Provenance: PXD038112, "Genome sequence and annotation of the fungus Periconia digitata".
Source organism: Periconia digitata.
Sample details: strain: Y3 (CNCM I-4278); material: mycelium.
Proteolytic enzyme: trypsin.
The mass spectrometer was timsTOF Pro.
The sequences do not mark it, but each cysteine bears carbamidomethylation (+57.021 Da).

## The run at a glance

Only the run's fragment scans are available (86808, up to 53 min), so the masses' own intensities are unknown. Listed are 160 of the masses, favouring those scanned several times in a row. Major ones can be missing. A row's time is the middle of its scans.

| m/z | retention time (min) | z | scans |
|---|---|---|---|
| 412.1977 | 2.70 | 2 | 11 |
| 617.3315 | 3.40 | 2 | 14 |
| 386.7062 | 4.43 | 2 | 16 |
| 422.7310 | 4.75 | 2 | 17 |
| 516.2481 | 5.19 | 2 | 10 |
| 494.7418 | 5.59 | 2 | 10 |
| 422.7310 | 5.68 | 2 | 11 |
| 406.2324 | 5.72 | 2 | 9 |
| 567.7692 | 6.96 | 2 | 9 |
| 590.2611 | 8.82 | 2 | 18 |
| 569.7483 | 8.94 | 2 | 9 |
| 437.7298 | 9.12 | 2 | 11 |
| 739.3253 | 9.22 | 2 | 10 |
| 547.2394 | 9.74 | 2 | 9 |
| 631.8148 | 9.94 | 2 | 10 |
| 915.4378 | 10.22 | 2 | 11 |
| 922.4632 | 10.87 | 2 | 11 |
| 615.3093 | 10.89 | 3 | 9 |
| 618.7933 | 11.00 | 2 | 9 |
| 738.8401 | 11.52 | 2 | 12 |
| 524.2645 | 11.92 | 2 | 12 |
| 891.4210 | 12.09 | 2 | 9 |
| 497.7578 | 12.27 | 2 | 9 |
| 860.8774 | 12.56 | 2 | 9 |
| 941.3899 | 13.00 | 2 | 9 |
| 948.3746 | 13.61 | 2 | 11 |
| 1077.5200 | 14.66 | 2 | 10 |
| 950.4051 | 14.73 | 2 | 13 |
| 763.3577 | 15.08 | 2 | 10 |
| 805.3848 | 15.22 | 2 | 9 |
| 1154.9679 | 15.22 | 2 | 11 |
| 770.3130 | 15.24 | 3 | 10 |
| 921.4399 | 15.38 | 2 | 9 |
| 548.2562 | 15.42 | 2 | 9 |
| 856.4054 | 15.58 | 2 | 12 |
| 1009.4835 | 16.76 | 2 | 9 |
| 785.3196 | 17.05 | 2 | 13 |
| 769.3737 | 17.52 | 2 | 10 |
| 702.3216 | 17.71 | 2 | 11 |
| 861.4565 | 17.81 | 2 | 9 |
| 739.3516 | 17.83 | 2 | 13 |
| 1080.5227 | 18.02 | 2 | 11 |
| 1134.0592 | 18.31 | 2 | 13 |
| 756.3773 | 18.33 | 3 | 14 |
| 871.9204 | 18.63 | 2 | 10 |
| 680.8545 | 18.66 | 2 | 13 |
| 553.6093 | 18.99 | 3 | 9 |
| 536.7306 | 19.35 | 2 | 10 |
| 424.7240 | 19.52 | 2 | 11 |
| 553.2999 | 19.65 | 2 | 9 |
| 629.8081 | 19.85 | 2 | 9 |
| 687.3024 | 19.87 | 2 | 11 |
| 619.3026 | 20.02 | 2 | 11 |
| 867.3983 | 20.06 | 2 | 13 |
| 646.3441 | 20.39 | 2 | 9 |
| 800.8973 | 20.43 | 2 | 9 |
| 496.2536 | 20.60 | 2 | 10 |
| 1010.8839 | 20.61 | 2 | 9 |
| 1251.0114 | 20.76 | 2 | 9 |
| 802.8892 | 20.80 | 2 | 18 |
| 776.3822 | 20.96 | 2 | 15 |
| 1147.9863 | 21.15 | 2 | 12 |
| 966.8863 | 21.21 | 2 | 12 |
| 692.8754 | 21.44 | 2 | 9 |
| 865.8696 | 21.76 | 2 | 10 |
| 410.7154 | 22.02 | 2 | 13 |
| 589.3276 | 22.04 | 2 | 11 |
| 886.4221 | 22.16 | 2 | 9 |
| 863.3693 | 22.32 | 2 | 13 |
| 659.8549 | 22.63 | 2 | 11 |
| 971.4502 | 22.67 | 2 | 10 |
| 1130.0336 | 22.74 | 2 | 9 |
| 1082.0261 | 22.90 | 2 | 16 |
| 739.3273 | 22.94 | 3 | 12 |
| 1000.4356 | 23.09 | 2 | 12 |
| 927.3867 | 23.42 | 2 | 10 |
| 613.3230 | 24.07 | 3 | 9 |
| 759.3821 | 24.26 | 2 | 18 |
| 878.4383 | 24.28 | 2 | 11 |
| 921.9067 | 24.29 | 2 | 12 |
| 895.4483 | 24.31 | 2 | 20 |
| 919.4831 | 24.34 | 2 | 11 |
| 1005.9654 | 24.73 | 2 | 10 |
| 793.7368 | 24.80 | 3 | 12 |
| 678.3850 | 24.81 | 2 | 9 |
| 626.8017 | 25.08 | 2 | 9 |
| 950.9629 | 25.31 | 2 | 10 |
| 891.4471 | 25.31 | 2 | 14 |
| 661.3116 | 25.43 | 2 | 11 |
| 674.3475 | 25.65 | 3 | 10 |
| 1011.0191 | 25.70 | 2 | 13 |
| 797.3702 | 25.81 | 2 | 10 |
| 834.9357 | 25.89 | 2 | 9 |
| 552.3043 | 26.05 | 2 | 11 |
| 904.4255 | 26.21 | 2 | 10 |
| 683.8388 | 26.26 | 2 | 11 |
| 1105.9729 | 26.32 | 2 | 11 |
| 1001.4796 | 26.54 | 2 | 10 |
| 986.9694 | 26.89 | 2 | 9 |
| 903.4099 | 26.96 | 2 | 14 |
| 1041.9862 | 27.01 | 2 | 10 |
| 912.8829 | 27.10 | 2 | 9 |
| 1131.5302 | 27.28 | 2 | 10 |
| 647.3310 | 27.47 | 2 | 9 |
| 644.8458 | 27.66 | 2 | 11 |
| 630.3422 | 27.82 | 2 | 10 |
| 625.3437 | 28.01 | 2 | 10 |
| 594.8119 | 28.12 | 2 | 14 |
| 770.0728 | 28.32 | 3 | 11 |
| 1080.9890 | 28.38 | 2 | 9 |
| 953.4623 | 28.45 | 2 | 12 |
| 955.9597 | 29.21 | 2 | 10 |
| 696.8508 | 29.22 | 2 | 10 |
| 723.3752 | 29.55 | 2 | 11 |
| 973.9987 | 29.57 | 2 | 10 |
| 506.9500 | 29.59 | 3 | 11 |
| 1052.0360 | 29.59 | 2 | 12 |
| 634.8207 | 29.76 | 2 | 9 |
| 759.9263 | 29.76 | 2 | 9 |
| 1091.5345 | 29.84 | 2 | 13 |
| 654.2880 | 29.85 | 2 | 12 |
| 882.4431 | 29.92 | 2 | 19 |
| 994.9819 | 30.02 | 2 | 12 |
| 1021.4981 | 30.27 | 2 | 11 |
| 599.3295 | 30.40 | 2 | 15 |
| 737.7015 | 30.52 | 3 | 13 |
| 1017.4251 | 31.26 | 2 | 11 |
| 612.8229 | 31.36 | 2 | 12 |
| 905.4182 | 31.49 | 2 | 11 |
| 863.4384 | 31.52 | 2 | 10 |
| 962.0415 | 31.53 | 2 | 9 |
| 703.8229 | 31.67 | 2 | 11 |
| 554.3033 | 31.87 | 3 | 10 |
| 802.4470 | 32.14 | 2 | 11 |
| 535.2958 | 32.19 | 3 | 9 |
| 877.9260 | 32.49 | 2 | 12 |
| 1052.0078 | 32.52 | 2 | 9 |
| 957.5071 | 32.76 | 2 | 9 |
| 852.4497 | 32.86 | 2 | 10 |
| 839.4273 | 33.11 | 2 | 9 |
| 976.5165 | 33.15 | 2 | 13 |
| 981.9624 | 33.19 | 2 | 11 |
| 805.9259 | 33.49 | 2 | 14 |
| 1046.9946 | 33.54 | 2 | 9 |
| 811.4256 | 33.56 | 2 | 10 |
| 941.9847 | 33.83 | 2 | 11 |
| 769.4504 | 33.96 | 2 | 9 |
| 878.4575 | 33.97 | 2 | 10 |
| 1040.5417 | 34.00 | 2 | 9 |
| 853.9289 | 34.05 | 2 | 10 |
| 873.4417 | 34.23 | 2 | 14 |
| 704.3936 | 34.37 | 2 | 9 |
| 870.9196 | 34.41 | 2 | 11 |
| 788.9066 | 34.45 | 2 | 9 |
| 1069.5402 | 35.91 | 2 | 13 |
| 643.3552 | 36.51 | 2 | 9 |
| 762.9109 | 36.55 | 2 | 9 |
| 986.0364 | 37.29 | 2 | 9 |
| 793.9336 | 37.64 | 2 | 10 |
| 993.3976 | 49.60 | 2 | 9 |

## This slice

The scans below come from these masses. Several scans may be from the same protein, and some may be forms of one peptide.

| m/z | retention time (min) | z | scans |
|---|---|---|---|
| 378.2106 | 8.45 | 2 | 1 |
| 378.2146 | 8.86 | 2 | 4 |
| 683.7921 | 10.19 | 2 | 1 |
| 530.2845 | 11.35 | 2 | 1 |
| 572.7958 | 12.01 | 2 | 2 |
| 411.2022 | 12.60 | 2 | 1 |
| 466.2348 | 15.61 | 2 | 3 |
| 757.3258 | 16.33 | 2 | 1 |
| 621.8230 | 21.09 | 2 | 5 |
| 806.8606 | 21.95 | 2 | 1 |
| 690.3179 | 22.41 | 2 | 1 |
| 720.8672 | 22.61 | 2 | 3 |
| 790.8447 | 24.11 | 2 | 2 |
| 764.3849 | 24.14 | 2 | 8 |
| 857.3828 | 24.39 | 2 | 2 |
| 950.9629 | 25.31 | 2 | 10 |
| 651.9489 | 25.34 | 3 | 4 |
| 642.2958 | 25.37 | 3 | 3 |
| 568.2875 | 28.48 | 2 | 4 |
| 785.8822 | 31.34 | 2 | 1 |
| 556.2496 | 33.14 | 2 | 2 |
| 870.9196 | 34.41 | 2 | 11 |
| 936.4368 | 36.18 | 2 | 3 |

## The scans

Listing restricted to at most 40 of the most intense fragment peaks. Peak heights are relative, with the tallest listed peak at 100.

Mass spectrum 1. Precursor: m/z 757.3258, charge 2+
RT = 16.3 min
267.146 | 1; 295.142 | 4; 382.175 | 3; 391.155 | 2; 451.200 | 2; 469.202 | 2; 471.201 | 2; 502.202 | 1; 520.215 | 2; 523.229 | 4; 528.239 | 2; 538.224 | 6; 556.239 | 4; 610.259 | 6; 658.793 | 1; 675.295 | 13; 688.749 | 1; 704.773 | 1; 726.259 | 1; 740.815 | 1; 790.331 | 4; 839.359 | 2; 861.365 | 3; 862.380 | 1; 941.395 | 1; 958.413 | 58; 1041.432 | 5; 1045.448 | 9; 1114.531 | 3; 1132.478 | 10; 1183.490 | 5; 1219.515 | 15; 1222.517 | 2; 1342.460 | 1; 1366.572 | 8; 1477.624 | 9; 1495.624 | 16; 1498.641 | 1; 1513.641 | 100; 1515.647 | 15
Explained peaks: y6 675.30; y7 790.33; y8 861.37; y9 958.41; y10 1045.45; y10++ 523.23; y11 1132.48; y12 1219.52; y12++ 610.26; y13 1366.57; b2 295.14; b3 382.18; b4 469.20; b5 556.24; b8 839.36; y9-NH3 941.40; y9-NH3++ 471.20; b4-H2O 451.20; b5-H2O 538.22; a2 267.15; a5 528.24; prec 1513.64
Proposed sequence: FFSSSPADGEEQGR (99%)

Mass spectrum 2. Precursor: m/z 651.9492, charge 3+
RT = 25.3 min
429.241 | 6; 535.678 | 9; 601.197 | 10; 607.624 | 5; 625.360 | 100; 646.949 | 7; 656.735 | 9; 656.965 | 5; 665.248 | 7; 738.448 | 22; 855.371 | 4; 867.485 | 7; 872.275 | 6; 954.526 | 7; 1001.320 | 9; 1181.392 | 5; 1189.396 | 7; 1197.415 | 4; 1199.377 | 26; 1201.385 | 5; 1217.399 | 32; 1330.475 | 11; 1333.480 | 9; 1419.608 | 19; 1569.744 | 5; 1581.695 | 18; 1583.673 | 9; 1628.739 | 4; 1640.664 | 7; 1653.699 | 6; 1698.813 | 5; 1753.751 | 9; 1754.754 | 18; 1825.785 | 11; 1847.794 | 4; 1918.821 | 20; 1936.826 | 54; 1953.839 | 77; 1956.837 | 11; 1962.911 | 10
Explained peaks: y4 429.24; y6 625.36; y7 738.45; y8 867.49; y9 954.53; y14 1581.70; y16 1753.75; b8 872.28; b11-NH3 1199.38; prec 1953.84
Proposed sequence: EATAYGPEQSELPVNPAK, carrying an iron(III) ion in place of three protons (+52.911 Da) at an undetermined site (40%); or anything else (60%)

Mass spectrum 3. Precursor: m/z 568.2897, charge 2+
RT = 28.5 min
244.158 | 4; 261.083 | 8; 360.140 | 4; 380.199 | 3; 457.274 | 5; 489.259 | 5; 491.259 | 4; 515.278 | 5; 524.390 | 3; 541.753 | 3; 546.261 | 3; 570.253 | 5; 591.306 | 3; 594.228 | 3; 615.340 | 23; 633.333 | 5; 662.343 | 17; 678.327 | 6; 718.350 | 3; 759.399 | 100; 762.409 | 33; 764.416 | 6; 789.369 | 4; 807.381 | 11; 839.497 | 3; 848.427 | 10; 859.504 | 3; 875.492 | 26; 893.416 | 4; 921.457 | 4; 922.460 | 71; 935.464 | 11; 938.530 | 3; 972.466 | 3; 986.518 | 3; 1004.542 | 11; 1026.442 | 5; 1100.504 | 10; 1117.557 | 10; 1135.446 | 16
Explained peaks: y5 457.27; y7 615.34; y8 762.41; y9 875.49; y10 1004.54; y10-H2O 986.52
Proposed sequence: MELFGTGGVPK (99%)

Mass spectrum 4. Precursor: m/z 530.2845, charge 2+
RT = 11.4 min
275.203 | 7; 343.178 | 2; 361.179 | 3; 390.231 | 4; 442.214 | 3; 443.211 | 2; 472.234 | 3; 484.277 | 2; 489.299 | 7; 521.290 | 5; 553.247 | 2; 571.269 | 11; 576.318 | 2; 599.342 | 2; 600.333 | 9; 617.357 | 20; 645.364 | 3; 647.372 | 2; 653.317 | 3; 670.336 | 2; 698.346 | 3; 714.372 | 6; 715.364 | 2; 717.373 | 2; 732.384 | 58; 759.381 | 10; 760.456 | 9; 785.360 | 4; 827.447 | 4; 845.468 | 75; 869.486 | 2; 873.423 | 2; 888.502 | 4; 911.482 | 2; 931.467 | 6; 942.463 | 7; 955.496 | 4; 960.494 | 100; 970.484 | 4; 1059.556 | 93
Explained peaks: y2 275.20; y3 390.23; y4 489.30; y5 617.36; y6 732.38; y7 845.47; y8 960.49; b4 443.21; b5 571.27; b6 670.34; b7 785.36; y5-H2O 599.34; y5-NH3 600.33; y6-H2O 714.37; y6-NH3 715.36; y8-NH3++ 472.23; prec 1059.56
Proposed sequence: VDLDQVDKK (99%)

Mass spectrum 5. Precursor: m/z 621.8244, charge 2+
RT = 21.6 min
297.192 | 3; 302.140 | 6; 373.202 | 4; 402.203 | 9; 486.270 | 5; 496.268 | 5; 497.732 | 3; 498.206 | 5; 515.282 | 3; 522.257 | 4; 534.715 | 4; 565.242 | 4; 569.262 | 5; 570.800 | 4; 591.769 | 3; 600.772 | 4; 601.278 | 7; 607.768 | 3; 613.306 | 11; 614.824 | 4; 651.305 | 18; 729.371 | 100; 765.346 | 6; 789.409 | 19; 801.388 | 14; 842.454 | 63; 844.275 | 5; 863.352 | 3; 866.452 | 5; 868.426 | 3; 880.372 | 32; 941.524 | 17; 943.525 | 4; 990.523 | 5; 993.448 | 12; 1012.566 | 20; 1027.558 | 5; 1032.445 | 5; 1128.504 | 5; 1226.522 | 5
Explained peaks: y7 729.37; y8 842.45; y9 941.52; y10 1012.57; b5-H2O 496.27; prec-NH3++ 613.31
Proposed sequence: TEAVLPEDVAAK (90%)

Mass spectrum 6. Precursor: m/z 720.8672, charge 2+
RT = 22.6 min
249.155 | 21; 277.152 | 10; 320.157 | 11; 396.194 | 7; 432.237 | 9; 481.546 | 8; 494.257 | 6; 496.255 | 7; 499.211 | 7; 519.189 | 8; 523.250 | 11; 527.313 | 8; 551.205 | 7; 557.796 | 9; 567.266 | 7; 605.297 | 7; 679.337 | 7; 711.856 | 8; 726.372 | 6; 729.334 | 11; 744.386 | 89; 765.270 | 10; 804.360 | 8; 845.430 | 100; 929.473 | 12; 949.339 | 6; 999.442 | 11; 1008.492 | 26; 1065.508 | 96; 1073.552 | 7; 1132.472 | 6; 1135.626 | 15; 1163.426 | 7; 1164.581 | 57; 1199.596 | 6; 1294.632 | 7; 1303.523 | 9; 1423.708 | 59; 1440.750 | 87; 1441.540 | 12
Explained peaks: y4 432.24; y7 744.39; y8 845.43; y9 1008.49; y10 1065.51; y11 1164.58; b2 277.15; b12 1294.63; y7-H2O 726.37; b6-H2O 679.34; a2 249.16; prec-H2O++ 711.86; int VGY 320.16; int PSQAD 499.21
Proposed sequence: YIVGYTPSQADVK (99%)

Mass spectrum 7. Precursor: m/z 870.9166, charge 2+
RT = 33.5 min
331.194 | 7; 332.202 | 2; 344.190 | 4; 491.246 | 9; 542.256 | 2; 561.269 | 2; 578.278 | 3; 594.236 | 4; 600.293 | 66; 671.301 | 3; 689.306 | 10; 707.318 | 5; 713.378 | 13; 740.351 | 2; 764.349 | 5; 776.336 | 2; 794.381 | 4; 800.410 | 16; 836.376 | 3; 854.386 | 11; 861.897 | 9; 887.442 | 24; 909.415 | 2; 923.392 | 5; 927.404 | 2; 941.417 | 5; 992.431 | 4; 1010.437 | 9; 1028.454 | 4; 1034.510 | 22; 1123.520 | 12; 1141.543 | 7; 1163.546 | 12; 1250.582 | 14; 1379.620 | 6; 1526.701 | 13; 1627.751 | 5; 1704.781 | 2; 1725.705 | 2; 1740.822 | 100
Explained peaks: y3 331.19; y6 600.29; y7 713.38; y8 800.41; y9 887.44; y10 1034.51; y11 1163.55; y12 1250.58; y13 1379.62; y14 1526.70; y15 1627.75; b4 491.25; b5 578.28; b6 707.32; b7 854.39; b8 941.42; b9 1028.45; b10 1141.54; b3-H2O 344.19; b6-H2O 689.31; b7-H2O 836.38; b9-H2O 1010.44; b10-H2O 1123.52; prec 1740.82
Proposed sequence: LTFESEFSSLPGDPSK (99%)

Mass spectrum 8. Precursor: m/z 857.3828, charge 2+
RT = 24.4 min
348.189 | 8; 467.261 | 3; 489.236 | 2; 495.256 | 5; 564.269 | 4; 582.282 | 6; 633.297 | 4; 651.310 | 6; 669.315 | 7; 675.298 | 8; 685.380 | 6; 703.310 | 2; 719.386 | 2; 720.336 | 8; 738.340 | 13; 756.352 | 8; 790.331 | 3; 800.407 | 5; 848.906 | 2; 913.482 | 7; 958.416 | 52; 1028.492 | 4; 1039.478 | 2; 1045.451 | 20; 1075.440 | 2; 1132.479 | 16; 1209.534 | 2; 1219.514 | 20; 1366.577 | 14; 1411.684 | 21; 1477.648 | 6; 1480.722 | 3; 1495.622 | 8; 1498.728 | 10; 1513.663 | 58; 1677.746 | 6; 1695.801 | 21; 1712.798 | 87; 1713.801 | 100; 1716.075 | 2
Against scan 1, the neutral mass is about 200.11 Da heavier. Shared peaks include that scan's y6, y7, y9, y10, y11, y12 and y13. Shifted by that mass: scan 1's b2 to 495.26 (b4 here), b3 to 582.28 (b5 here), b4 to 669.32 (b6 here), b5 to 756.35 (b7 here), b8 to 1039.48 (b10 here).
Explained peaks: y4 489.24; y6 675.30; y7 790.33; y9 958.42; y10 1045.45; y11 1132.48; y12 1219.51; y13 1366.58; y14 1513.66; b3 348.19; b4 495.26; b5 582.28; b6 669.32; b7 756.35; b10 1039.48; y14-H2O 1495.62; b5-H2O 564.27; b6-H2O 651.31; b7-H2O 738.34; a4 467.26
Proposed sequence: TVFFSSSPADGEEQGR (99%)

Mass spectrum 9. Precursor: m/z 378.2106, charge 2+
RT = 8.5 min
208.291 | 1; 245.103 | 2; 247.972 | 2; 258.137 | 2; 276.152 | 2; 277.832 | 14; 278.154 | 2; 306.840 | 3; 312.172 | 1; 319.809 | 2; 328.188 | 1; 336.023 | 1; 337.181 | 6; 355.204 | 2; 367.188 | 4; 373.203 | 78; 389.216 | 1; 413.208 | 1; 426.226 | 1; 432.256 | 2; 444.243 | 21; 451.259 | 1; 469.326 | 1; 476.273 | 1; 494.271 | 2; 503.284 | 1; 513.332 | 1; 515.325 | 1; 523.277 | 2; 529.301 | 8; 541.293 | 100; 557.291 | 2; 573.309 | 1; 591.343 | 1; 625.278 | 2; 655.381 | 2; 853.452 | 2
Explained peaks: y2 276.15; y3 373.20; y4 444.24; y5 541.29; y3-H2O 355.20
Proposed sequence: TIPAPEK (75%); or anything else (25%)

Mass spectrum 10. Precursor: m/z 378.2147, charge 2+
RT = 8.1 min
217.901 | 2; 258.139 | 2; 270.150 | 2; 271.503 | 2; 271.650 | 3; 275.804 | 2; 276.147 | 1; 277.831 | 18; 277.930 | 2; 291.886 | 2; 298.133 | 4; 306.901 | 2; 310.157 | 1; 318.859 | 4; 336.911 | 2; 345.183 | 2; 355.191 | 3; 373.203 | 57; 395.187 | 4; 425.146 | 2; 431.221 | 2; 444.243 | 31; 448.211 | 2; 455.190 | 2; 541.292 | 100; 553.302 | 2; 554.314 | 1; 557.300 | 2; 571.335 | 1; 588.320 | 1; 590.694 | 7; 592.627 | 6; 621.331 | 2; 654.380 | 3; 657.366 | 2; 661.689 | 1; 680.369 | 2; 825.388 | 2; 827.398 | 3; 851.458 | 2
Explained peaks: y3 373.20; y4 444.24; y5 541.29; y6 654.38; y3-H2O 355.19
Proposed sequence: TIPAPEK (98%)

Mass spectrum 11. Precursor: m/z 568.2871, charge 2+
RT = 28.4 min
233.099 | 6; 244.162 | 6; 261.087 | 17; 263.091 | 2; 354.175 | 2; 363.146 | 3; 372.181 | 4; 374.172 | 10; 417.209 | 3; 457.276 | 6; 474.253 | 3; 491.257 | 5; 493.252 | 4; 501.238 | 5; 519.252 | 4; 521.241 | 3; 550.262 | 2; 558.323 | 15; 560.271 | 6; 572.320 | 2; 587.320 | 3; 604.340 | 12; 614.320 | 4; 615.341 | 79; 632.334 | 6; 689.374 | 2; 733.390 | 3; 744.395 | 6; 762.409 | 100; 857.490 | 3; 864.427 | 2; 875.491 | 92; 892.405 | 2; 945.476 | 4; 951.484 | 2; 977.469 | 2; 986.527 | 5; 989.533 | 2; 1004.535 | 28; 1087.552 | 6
The same precursor as scan 3 and at about the same time. Recurring here: that scan's y5, y7, y8, y9 and y10.
Explained peaks: y2 244.16; y5 457.28; y6 558.32; y7 615.34; y8 762.41; y9 875.49; y10 1004.54; b2 261.09; b3 374.17; b4 521.24; b9 892.41; y8-H2O 744.40; y9-H2O 857.49; y10-H2O 986.53; a9 864.43
Proposed sequence: MELFGTGGVPK (99%)

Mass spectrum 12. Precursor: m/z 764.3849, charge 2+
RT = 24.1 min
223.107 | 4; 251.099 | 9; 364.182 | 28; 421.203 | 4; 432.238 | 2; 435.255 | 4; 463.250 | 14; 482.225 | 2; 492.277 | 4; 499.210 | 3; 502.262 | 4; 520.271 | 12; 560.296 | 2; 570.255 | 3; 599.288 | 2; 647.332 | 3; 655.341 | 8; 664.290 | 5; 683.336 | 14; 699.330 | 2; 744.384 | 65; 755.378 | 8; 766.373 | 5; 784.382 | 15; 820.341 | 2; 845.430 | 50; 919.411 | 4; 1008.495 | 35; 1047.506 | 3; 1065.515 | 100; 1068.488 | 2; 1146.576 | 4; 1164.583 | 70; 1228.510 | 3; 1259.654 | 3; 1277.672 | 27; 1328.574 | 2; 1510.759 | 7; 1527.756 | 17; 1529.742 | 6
Relative to scan 6, this peptide measures about 87.04 Da heavier. Shared peaks include scan 6's y4, y7, y8, y9, y10 and y11. Moved by the same mass: scan 6's b2 to 364.18 (b3 here).
Explained peaks: y4 432.24; y5 560.30; y6 647.33; y7 744.38; y8 845.43; y9 1008.50; y10 1065.52; y11 1164.58; y12 1277.67; b2 251.10; b3 364.18; b4 463.25; b5 520.27; b6 683.34; b7 784.38; y10-H2O 1047.51; y11-H2O 1146.58; y12-H2O 1259.65; b5-H2O 502.26; b7-H2O 766.37; a2 223.11; a4 435.26; a5 492.28; a6 655.34; prec-H2O++ 755.38; prec 1527.76; int VGYT 421.20; int PSQAD 499.21
Proposed sequence: SYIVGYTPSQADVK (99%)

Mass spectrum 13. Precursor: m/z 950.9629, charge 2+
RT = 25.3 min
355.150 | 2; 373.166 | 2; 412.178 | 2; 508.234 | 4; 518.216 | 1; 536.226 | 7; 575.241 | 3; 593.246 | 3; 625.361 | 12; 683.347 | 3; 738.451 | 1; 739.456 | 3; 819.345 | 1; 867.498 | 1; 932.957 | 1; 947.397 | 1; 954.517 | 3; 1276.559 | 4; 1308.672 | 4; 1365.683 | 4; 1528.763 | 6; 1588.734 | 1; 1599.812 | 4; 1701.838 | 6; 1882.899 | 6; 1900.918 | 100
Explained peaks: y6 625.36; y7 738.45; y8 867.50; y9 954.52; y12 1308.67; y13 1365.68; y13++ 683.35; y14 1528.76; y15 1599.81; b4 373.17; b5 536.23; b6 593.25; b8 819.35; b9 947.40; b12 1276.56; b5-H2O 518.22; b6-H2O 575.24; a5 508.23; prec 1900.92; int GPEQ 412.18
Proposed sequence: EATAYGPEQSELPVNPAK (99%)

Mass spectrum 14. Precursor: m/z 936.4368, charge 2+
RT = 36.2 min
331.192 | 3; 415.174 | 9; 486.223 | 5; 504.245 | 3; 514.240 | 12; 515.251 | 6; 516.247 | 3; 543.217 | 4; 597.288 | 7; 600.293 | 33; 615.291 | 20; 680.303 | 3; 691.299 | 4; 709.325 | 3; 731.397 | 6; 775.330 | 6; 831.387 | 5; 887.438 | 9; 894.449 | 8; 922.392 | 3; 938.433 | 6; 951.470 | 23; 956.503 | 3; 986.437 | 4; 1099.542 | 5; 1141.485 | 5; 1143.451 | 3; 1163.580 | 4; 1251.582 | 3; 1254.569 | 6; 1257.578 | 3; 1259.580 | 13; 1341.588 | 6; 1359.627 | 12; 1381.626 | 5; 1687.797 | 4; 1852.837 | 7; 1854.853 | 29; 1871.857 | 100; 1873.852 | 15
Against scan 7, this peptide measures about 131.04 Da heavier. Recurring here: that scan's y3, y6 and y9. Shifted by that mass: scan 7's b5 to 709.33 (b6 here).
Explained peaks: y3 331.19; y6 600.29; y9 887.44; y11 1163.58; b6 709.33; y5-NH3 486.22; b6-H2O 691.30; b10-H2O 1141.49; b11-H2O 1254.57; prec 1871.86
Proposed sequence: MLTFESEFSSLPGDPSK (75%); or anything else (25%)

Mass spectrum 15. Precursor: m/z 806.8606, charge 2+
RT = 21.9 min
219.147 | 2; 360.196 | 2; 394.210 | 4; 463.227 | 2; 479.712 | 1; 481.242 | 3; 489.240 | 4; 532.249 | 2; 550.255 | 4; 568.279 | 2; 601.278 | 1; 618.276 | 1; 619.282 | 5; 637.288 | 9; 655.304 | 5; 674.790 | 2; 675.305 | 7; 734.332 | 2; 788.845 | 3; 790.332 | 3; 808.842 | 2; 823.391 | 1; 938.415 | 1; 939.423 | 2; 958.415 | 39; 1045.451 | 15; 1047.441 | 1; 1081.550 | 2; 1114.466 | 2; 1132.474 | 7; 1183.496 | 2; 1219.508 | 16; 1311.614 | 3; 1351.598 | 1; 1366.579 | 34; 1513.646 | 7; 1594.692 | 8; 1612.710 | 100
Against scan 1, the neutral mass is about 99.07 Da heavier. Shared peaks include scan 1's y6, y7, y9, y10, y11, y12 and y13. Moved by the same mass: that scan's b2 to 394.21 (b3 here), b3 to 481.24 (b4 here), b4 to 568.28 (b5 here), b5 to 655.30 (b6 here), b8 to 938.42 (b9 here).
Explained peaks: y3 360.20; y4 489.24; y5 618.28; y6 675.31; y7 790.33; y9 958.42; y9++ 479.71; y10 1045.45; y11 1132.47; y12 1219.51; y13 1366.58; y14 1513.65; b3 394.21; b4 481.24; b5 568.28; b6 655.30; b8 823.39; b9 938.42; y11-H2O 1114.47; y13-H2O++ 674.79; b4-H2O 463.23; b5-H2O 550.26; b6-H2O 637.29; a2 219.15; prec 1612.71
Proposed sequence: VFFSSSPADGEEQGR (99%)

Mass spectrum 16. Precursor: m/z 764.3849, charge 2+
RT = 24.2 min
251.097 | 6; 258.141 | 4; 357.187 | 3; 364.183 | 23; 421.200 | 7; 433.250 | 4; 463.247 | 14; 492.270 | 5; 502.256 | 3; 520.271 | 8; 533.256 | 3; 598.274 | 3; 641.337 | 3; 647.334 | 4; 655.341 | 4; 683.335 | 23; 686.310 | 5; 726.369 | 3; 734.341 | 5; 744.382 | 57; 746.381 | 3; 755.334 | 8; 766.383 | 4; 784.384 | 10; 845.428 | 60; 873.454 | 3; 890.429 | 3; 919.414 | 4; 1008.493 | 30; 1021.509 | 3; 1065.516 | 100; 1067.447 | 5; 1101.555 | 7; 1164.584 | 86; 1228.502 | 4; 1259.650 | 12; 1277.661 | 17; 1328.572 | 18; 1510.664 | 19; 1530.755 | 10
Same precursor as scan 12 and at about the same time. Recurring here: scan 12's b7, y6, y7, y8, y9, y10, y11 and y12.
Explained peaks: y6 647.33; y7 744.38; y8 845.43; y9 1008.49; y10 1065.52; y10++ 533.26; y11 1164.58; y12 1277.66; b2 251.10; b3 364.18; b4 463.25; b5 520.27; b6 683.34; b7 784.38; y7-H2O 726.37; y12-H2O 1259.65; b5-H2O 502.26; a6 655.34; int PSQADV 598.27
Proposed sequence: SYIVGYTPSQADVK (99%)

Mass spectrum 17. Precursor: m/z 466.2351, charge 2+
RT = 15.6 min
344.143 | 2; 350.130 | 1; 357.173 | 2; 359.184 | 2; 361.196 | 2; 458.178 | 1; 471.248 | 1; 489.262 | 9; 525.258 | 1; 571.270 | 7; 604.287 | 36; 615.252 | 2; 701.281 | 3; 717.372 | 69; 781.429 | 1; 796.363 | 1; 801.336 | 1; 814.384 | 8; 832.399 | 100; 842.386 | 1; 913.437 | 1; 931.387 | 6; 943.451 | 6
Relative to scan 4, the neutral mass is about 128.10 Da lighter. The peaks in common include that scan's b5. Shifted by that mass: scan 4's y5 to 489.26 (y4 here), y6 to 604.29 (y5 here), y7 to 717.37 (y6 here), y8 to 832.40 (y7 here).
Explained peaks: y4 489.26; y5 604.29; y6 717.37; y7 832.40; b5 571.27; y4-H2O 471.25; y7-H2O 814.38; int DLD 344.14; int LDQ 357.17
Proposed sequence: VDLDQVDK (99%)

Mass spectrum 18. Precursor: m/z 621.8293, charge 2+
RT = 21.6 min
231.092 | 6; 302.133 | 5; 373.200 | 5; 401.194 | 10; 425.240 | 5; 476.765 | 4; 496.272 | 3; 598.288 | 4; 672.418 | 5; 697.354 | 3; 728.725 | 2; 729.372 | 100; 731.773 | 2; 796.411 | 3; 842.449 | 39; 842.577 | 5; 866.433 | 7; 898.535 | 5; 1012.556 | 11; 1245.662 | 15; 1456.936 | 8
Same precursor as scan 5 and at about the same time. The peaks in common include scan 5's y7, y8 and y10.
Explained peaks: y7 729.37; y8 842.45; y10 1012.56; b3 302.13; b5-H2O 496.27
Proposed sequence: TEAVLPEDVAAK (90%)

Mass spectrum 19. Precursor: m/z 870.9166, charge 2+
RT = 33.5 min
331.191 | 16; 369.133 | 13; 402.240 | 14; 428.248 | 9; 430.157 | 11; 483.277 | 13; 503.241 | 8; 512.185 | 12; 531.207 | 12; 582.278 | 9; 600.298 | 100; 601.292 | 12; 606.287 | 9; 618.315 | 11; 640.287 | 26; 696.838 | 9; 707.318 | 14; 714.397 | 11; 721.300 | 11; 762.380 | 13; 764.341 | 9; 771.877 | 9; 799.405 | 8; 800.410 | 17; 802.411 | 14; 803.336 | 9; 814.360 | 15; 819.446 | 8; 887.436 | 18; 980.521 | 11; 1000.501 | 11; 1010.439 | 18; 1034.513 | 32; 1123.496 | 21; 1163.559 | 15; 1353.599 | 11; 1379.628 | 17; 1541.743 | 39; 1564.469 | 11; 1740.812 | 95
Same precursor as scan 7 and at about the same time. Shared peaks include scan 7's b6, y3, y6, y8, y9, y10, y11 and y13.
Explained peaks: y3 331.19; y5 503.24; y6 600.30; y8 800.41; y9 887.44; y10 1034.51; y11 1163.56; y11++ 582.28; y13 1379.63; y15++ 814.36; b6 707.32; b9-H2O 1010.44; prec 1740.81
Proposed sequence: LTFESEFSSLPGDPSK (99%)

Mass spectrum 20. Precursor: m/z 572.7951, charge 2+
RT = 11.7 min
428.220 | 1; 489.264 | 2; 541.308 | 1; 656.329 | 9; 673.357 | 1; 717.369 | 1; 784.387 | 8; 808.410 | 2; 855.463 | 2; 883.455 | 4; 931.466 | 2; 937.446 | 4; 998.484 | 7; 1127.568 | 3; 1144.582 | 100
Against scan 17, the neutral mass is about 213.12 Da heavier. Recurring here: that scan's y4 and y6. Shifted by that mass: scan 17's b5 to 784.39 (b7 here).
Explained peaks: y4 489.26; y6 717.37; y8 931.47; b4 428.22; b5 541.31; b6 656.33; b7 784.39; b8 883.46; b9 998.48; a8 855.46; prec 1144.58
Proposed sequence: GRVDLDQVDK (99%)

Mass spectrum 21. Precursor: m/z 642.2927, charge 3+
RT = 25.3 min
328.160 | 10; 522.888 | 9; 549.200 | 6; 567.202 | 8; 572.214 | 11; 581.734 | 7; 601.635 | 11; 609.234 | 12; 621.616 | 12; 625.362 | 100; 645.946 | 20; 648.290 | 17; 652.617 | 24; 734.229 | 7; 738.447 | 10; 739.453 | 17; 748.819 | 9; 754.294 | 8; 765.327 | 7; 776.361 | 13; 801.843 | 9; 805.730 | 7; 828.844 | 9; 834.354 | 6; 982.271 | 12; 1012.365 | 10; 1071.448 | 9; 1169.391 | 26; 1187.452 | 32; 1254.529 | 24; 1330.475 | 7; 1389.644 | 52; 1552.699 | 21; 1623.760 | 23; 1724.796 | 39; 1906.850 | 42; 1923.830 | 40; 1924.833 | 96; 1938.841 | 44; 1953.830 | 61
Explained peaks: y6 625.36; y7 738.45; y13 1389.64; y14 1552.70; y15 1623.76; y16 1724.80; b11 1187.45
Proposed sequence: EATAYGPEQSELPVNPAK with an aluminium ion in place of three protons (+23.958 Da); the site is not settled (35%); or anything else (65%)

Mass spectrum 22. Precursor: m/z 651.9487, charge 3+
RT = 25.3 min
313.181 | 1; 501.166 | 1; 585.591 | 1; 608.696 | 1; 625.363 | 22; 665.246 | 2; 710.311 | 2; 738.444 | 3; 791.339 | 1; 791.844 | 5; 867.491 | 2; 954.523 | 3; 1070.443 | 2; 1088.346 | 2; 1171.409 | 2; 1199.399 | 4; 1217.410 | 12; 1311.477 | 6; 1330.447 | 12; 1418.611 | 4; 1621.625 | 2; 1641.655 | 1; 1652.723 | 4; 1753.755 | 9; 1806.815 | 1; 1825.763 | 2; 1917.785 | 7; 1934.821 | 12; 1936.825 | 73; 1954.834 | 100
Explained peaks: y6 625.36; y6++ 313.18; y7 738.44; y8 867.49; y9 954.52; y13 1418.61; y14++ 791.34; y15 1652.72; y16 1753.76; b12-H2O 1311.48; b15-H2O 1621.63
Proposed sequence: EATAYGPEQSELPVNPAK with an iron(III) ion in place of three protons (+52.911 Da) (unlocalised) (40%); or anything else (60%)

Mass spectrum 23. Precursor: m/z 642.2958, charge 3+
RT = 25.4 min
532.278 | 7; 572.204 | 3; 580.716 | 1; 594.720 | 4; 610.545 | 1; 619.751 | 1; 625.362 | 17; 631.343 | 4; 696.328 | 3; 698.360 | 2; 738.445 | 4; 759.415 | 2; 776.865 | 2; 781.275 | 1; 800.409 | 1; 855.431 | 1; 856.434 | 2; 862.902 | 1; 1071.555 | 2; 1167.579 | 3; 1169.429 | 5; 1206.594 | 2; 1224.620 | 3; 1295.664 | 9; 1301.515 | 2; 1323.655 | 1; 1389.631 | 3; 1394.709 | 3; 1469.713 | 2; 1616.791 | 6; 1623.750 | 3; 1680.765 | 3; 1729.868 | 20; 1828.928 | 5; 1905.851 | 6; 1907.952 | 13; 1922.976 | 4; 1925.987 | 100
Explained peaks: y6 625.36; y7 738.45; y14++ 776.87; y15 1623.75; y16++ 862.90; b11-H2O 1169.43
Proposed sequence: EATAYGPEQSELPVNPAK plus an aluminium ion in place of three protons (+23.958 Da), site not determined (40%); or anything else (60%)

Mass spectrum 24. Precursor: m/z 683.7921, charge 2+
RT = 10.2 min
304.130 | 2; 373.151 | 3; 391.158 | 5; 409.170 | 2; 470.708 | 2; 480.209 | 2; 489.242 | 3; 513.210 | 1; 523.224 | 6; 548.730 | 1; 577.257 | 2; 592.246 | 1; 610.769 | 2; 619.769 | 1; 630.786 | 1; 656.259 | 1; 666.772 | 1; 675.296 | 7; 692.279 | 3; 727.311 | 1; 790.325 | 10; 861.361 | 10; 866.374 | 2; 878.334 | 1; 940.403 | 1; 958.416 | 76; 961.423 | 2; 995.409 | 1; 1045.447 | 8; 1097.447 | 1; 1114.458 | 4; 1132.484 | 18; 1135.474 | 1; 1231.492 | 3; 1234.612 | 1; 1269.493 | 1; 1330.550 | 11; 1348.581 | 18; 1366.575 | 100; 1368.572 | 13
Against scan 1, the neutral mass is about 147.07 Da lighter. Shared peaks include that scan's y6, y7, y8, y9, y10, y10++ and y11. Shifted by that mass: that scan's b5 to 409.17 (b4 here), b8 to 692.28 (b7 here).
Explained peaks: y4 489.24; y6 675.30; y7 790.33; y8 861.36; y9 958.42; y10 1045.45; y10++ 523.22; y11 1132.48; b4 409.17; b6 577.26; b7 692.28; b9 878.33; b11 1135.47; y9-H2O 940.40; y9-H2O++ 470.71; y11-H2O 1114.46; b3-H2O 304.13; b4-H2O 391.16; prec 1366.58
Proposed sequence: FSSSPADGEEQGR (99%)

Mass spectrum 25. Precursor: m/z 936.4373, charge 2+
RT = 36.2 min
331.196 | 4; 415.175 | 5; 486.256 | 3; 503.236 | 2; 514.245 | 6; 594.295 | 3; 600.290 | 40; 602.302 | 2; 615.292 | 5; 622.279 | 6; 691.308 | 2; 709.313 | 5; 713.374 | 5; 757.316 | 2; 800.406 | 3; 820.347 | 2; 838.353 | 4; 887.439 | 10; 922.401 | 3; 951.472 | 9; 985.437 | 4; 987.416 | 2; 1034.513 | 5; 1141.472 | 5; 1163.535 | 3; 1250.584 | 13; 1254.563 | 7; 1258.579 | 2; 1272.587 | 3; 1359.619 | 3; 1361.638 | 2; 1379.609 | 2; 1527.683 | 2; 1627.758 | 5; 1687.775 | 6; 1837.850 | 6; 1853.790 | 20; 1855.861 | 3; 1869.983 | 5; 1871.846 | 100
Against scan 7, the neutral mass is about 131.04 Da heavier. The peaks in common include scan 7's y7, y8, y9, y10, y11, y12, y13 and y15. Moved by the same mass: scan 7's b4 to 622.28 (b5 here), b5 to 709.31 (b6 here), b6 to 838.35 (b7 here), b7 to 985.44 (b8 here), b10 to 1272.59 (b11 here).
Explained peaks: y3 331.20; y5 503.24; y6 600.29; y7 713.37; y8 800.41; y9 887.44; y10 1034.51; y11 1163.54; y12 1250.58; y13 1379.61; y15 1627.76; b5 622.28; b6 709.31; b7 838.35; b8 985.44; b11 1272.59; y13-H2O 1361.64; b6-H2O 691.31; b7-H2O 820.35; b10-H2O 1141.47; b11-H2O 1254.56; prec 1871.85
Proposed sequence: MLTFESEFSSLPGDPSK (99%)

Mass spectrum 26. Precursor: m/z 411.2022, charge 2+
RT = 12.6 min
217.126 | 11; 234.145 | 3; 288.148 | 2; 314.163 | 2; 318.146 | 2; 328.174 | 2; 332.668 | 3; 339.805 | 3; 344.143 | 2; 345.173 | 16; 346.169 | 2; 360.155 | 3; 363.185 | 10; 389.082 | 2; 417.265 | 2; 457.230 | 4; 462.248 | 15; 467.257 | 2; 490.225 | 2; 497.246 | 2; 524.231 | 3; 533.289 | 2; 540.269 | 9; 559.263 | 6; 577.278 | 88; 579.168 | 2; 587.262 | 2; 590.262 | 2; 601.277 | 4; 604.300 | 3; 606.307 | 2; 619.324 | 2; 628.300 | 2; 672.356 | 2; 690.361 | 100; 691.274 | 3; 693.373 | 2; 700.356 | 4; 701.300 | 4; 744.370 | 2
Explained peaks: y2 234.15; y3 363.19; y4 462.25; y5 577.28; y6 690.36; b3 360.16; y3-H2O 345.17; y5-H2O 559.26; y6-H2O 672.36; int DVE 344.14
Proposed sequence: MLDVESK (99%)

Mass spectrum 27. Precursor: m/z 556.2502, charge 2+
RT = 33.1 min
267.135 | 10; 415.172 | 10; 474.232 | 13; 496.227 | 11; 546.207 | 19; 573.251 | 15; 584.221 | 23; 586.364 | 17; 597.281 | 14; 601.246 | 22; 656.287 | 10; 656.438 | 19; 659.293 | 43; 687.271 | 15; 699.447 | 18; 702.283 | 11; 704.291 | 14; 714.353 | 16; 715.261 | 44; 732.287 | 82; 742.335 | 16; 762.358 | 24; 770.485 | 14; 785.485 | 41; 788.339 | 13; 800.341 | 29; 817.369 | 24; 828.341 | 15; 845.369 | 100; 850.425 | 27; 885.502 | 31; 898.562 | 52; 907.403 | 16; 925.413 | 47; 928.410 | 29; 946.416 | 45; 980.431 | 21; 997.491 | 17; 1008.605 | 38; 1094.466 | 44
Explained peaks: y2 267.14; y6 762.36; y7 925.41; b4 601.25; b5 732.29; b6 845.37; b7 946.42; y7-H2O 907.40; b4-NH3 584.22; b5-NH3 715.26; b6-NH3 828.34; b7-H2O 928.41; a4 573.25; a5 704.29; a6 817.37; int YNH 415.17; int NHML 496.23; int YNHM 546.21
Proposed sequence: WYNHMLTF (99%)

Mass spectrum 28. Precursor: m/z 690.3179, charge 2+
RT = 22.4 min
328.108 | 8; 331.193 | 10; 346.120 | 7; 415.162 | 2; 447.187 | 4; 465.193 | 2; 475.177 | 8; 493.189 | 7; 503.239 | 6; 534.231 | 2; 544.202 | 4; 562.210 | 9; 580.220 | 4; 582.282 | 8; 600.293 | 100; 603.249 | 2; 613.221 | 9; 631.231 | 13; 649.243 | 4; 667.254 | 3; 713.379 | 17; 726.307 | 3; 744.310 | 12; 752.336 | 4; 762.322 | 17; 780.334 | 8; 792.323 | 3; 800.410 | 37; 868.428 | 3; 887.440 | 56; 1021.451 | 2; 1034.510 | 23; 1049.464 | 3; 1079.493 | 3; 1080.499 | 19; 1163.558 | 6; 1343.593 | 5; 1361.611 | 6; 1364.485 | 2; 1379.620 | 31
Relative to scan 7, the neutral mass is about 361.20 Da lighter. Recurring here: that scan's y3, y6, y7, y8, y9, y10 and y11. Shifted by that mass: scan 7's b6 to 346.12 (b3 here), b7 to 493.19 (b4 here), b8 to 580.22 (b5 here), b9 to 667.25 (b6 here), b10 to 780.33 (b7 here).
Explained peaks: y3 331.19; y5 503.24; y6 600.29; y7 713.38; y8 800.41; y9 887.44; y10 1034.51; y11 1163.56; y11++ 582.28; b3 346.12; b4 493.19; b5 580.22; b6 667.25; b7 780.33; b3-H2O 328.11; b4-H2O 475.18; b5-H2O 562.21; b6-H2O 649.24; b7-H2O 762.32; a4 465.19; a7 752.34; prec 1379.62
Proposed sequence: ESEFSSLPGDPSK (99%)

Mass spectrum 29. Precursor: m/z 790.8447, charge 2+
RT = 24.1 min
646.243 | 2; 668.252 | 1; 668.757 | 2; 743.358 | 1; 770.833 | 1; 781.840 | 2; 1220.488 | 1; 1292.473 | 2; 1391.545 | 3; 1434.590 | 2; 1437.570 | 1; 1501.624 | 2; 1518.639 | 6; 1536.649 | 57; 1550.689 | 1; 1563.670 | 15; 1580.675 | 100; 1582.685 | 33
Explained peaks: no assignments
Proposed sequence: unknown

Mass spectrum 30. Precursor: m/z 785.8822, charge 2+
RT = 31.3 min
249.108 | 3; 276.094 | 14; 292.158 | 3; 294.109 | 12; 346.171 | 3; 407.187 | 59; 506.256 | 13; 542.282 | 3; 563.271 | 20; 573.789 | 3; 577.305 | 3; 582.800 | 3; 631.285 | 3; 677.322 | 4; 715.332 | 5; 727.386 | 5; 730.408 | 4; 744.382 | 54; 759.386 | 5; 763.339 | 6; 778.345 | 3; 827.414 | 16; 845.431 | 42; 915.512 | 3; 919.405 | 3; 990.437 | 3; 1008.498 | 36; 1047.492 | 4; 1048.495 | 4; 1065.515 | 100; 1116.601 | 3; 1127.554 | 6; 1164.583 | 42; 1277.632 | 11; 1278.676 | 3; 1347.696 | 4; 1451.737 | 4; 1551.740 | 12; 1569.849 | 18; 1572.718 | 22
Explained peaks: y7 744.38; y8 845.43; y9 1008.50; y10 1065.52; y11 1164.58; y11++ 582.80; b2 294.11; b3 407.19; b4 506.26; b5 563.27; y5-H2O 542.28; y8-H2O 827.41; y10-H2O 1047.49; y10-NH3 1048.50; y11-H2O++ 573.79; b2-H2O 276.09
Proposed sequence: (carb)-SYIVGYTPSQADVK (40%); or anything else (60%)

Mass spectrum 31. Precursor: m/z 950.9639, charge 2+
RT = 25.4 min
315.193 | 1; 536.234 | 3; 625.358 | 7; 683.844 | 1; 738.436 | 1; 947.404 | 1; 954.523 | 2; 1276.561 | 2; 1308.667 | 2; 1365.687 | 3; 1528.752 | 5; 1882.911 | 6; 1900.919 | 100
Same precursor as scan 13 and at about the same time. The peaks in common include scan 13's b9, b12, y6, y7, y9, y12, y13 and y14.
Explained peaks: y6 625.36; y7 738.44; y9 954.52; y12 1308.67; y13 1365.69; y14 1528.75; b5 536.23; b9 947.40; b12 1276.56; prec 1900.92
Proposed sequence: EATAYGPEQSELPVNPAK (90%)

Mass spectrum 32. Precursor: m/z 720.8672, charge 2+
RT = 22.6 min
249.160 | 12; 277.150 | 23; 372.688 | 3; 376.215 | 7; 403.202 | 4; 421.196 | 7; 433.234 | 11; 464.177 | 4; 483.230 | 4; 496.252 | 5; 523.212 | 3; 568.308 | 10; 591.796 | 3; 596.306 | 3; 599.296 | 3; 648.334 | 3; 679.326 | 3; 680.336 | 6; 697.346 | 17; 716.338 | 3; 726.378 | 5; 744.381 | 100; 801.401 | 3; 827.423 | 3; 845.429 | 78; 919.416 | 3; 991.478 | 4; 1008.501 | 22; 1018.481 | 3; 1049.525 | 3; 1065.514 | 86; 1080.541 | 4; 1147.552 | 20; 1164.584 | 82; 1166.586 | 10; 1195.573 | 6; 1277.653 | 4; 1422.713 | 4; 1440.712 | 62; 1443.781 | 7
Same precursor as scan 6 and at about the same time. The peaks in common include scan 6's b2, y7, y8, y9, y10 and y11.
Explained peaks: y7 744.38; y8 845.43; y9 1008.50; y10 1065.51; y11 1164.58; y12 1277.65; b2 277.15; b3 376.22; b4 433.23; b5 596.31; b6 697.35; b10 1080.54; b11 1195.57; y7-H2O 726.38; y8-H2O 827.42; y11-NH3 1147.55; b9-H2O 991.48; a2 249.16; a5 568.31
Proposed sequence: YIVGYTPSQADVK (99%)

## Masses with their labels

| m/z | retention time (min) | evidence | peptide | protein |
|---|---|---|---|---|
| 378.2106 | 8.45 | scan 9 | TIPAPEK (uncertain) | Elongation factor 1-beta (A0A9W4U0U8), if the peptide is right |
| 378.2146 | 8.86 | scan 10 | TIPAPEK | Elongation factor 1-beta (A0A9W4U0U8) |
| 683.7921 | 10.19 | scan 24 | FSSSPADGEEQGR | nitric oxide dioxygenase (A0A9W4U6J2) |
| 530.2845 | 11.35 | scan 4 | VDLDQVDKK | nitric oxide dioxygenase (A0A9W4U6J2) |
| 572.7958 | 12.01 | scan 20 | GRVDLDQVDK | nitric oxide dioxygenase (A0A9W4U6J2) |
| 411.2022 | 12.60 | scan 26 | MLDVESK | nitric oxide dioxygenase (A0A9W4U6J2) |
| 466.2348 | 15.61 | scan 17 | VDLDQVDK | nitric oxide dioxygenase (A0A9W4U6J2) |
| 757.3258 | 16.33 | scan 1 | FFSSSPADGEEQGR | nitric oxide dioxygenase (A0A9W4U6J2) |
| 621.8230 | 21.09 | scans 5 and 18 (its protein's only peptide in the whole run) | TEAVLPEDVAAK | Uncharacterized protein (A0A9W4USW8) (rests on one peptide) |
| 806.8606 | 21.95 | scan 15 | VFFSSSPADGEEQGR | nitric oxide dioxygenase (A0A9W4U6J2) |
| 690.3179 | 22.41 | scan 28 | ESEFSSLPGDPSK | Elongation factor 1-beta (A0A9W4U0U8) |
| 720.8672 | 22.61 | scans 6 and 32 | YIVGYTPSQADVK | Elongation factor 1-beta (A0A9W4U0U8) |
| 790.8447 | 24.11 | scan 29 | not assigned | - |
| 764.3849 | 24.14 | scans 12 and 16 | SYIVGYTPSQADVK | Elongation factor 1-beta (A0A9W4U0U8) |
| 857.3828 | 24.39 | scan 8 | TVFFSSSPADGEEQGR | nitric oxide dioxygenase (A0A9W4U6J2) |
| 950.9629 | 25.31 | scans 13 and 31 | EATAYGPEQSELPVNPAK | Elongation factor 1-beta (A0A9W4U0U8) |
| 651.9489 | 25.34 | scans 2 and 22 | EATAYGPEQSELPVNPAK plus an iron(III) ion in place of three protons (+52.911 Da), site not determined (only a guess) | Elongation factor 1-beta (A0A9W4U0U8), if the peptide is right |
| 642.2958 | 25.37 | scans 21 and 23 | EATAYGPEQSELPVNPAK, carrying an aluminium ion in place of three protons (+23.958 Da) at an undetermined site (only a guess) | Elongation factor 1-beta (A0A9W4U0U8), if the peptide is right |
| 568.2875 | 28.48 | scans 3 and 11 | MELFGTGGVPK | nitric oxide dioxygenase (A0A9W4U6J2) |
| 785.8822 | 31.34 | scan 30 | (carb)-SYIVGYTPSQADVK (only a guess) | Elongation factor 1-beta (A0A9W4U0U8), if the peptide is right |
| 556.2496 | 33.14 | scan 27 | WYNHMLTF | Elongation factor 1-beta (A0A9W4U0U8) |
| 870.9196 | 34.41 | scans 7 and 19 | LTFESEFSSLPGDPSK | Elongation factor 1-beta (A0A9W4U0U8) |
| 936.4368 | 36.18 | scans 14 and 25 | MLTFESEFSSLPGDPSK | Elongation factor 1-beta (A0A9W4U0U8) |

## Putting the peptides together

- Scans 1, 3, 4, 8, 11, 15, 17, 20, 24 and 26: 9 peptides of nitric oxide dioxygenase (PDIGIT_LOCUS3741, A0A9W4U6J2). These scans cover residues 345-360, 366-376, 396-402 and 415-425 of its 426 residues.
- Scans 6, 7, 10, 12, 13, 16, 19, 25, 27, 28, 31 and 32: 8 peptides of Elongation factor 1-beta (PDIGIT_LOCUS971, A0A9W4U0U8). These scans cover residues 23-36, 43-49 and 56-94 of its 229 residues. Scans 2, 9, 14, 21, 22, 23 and 30 may belong here too.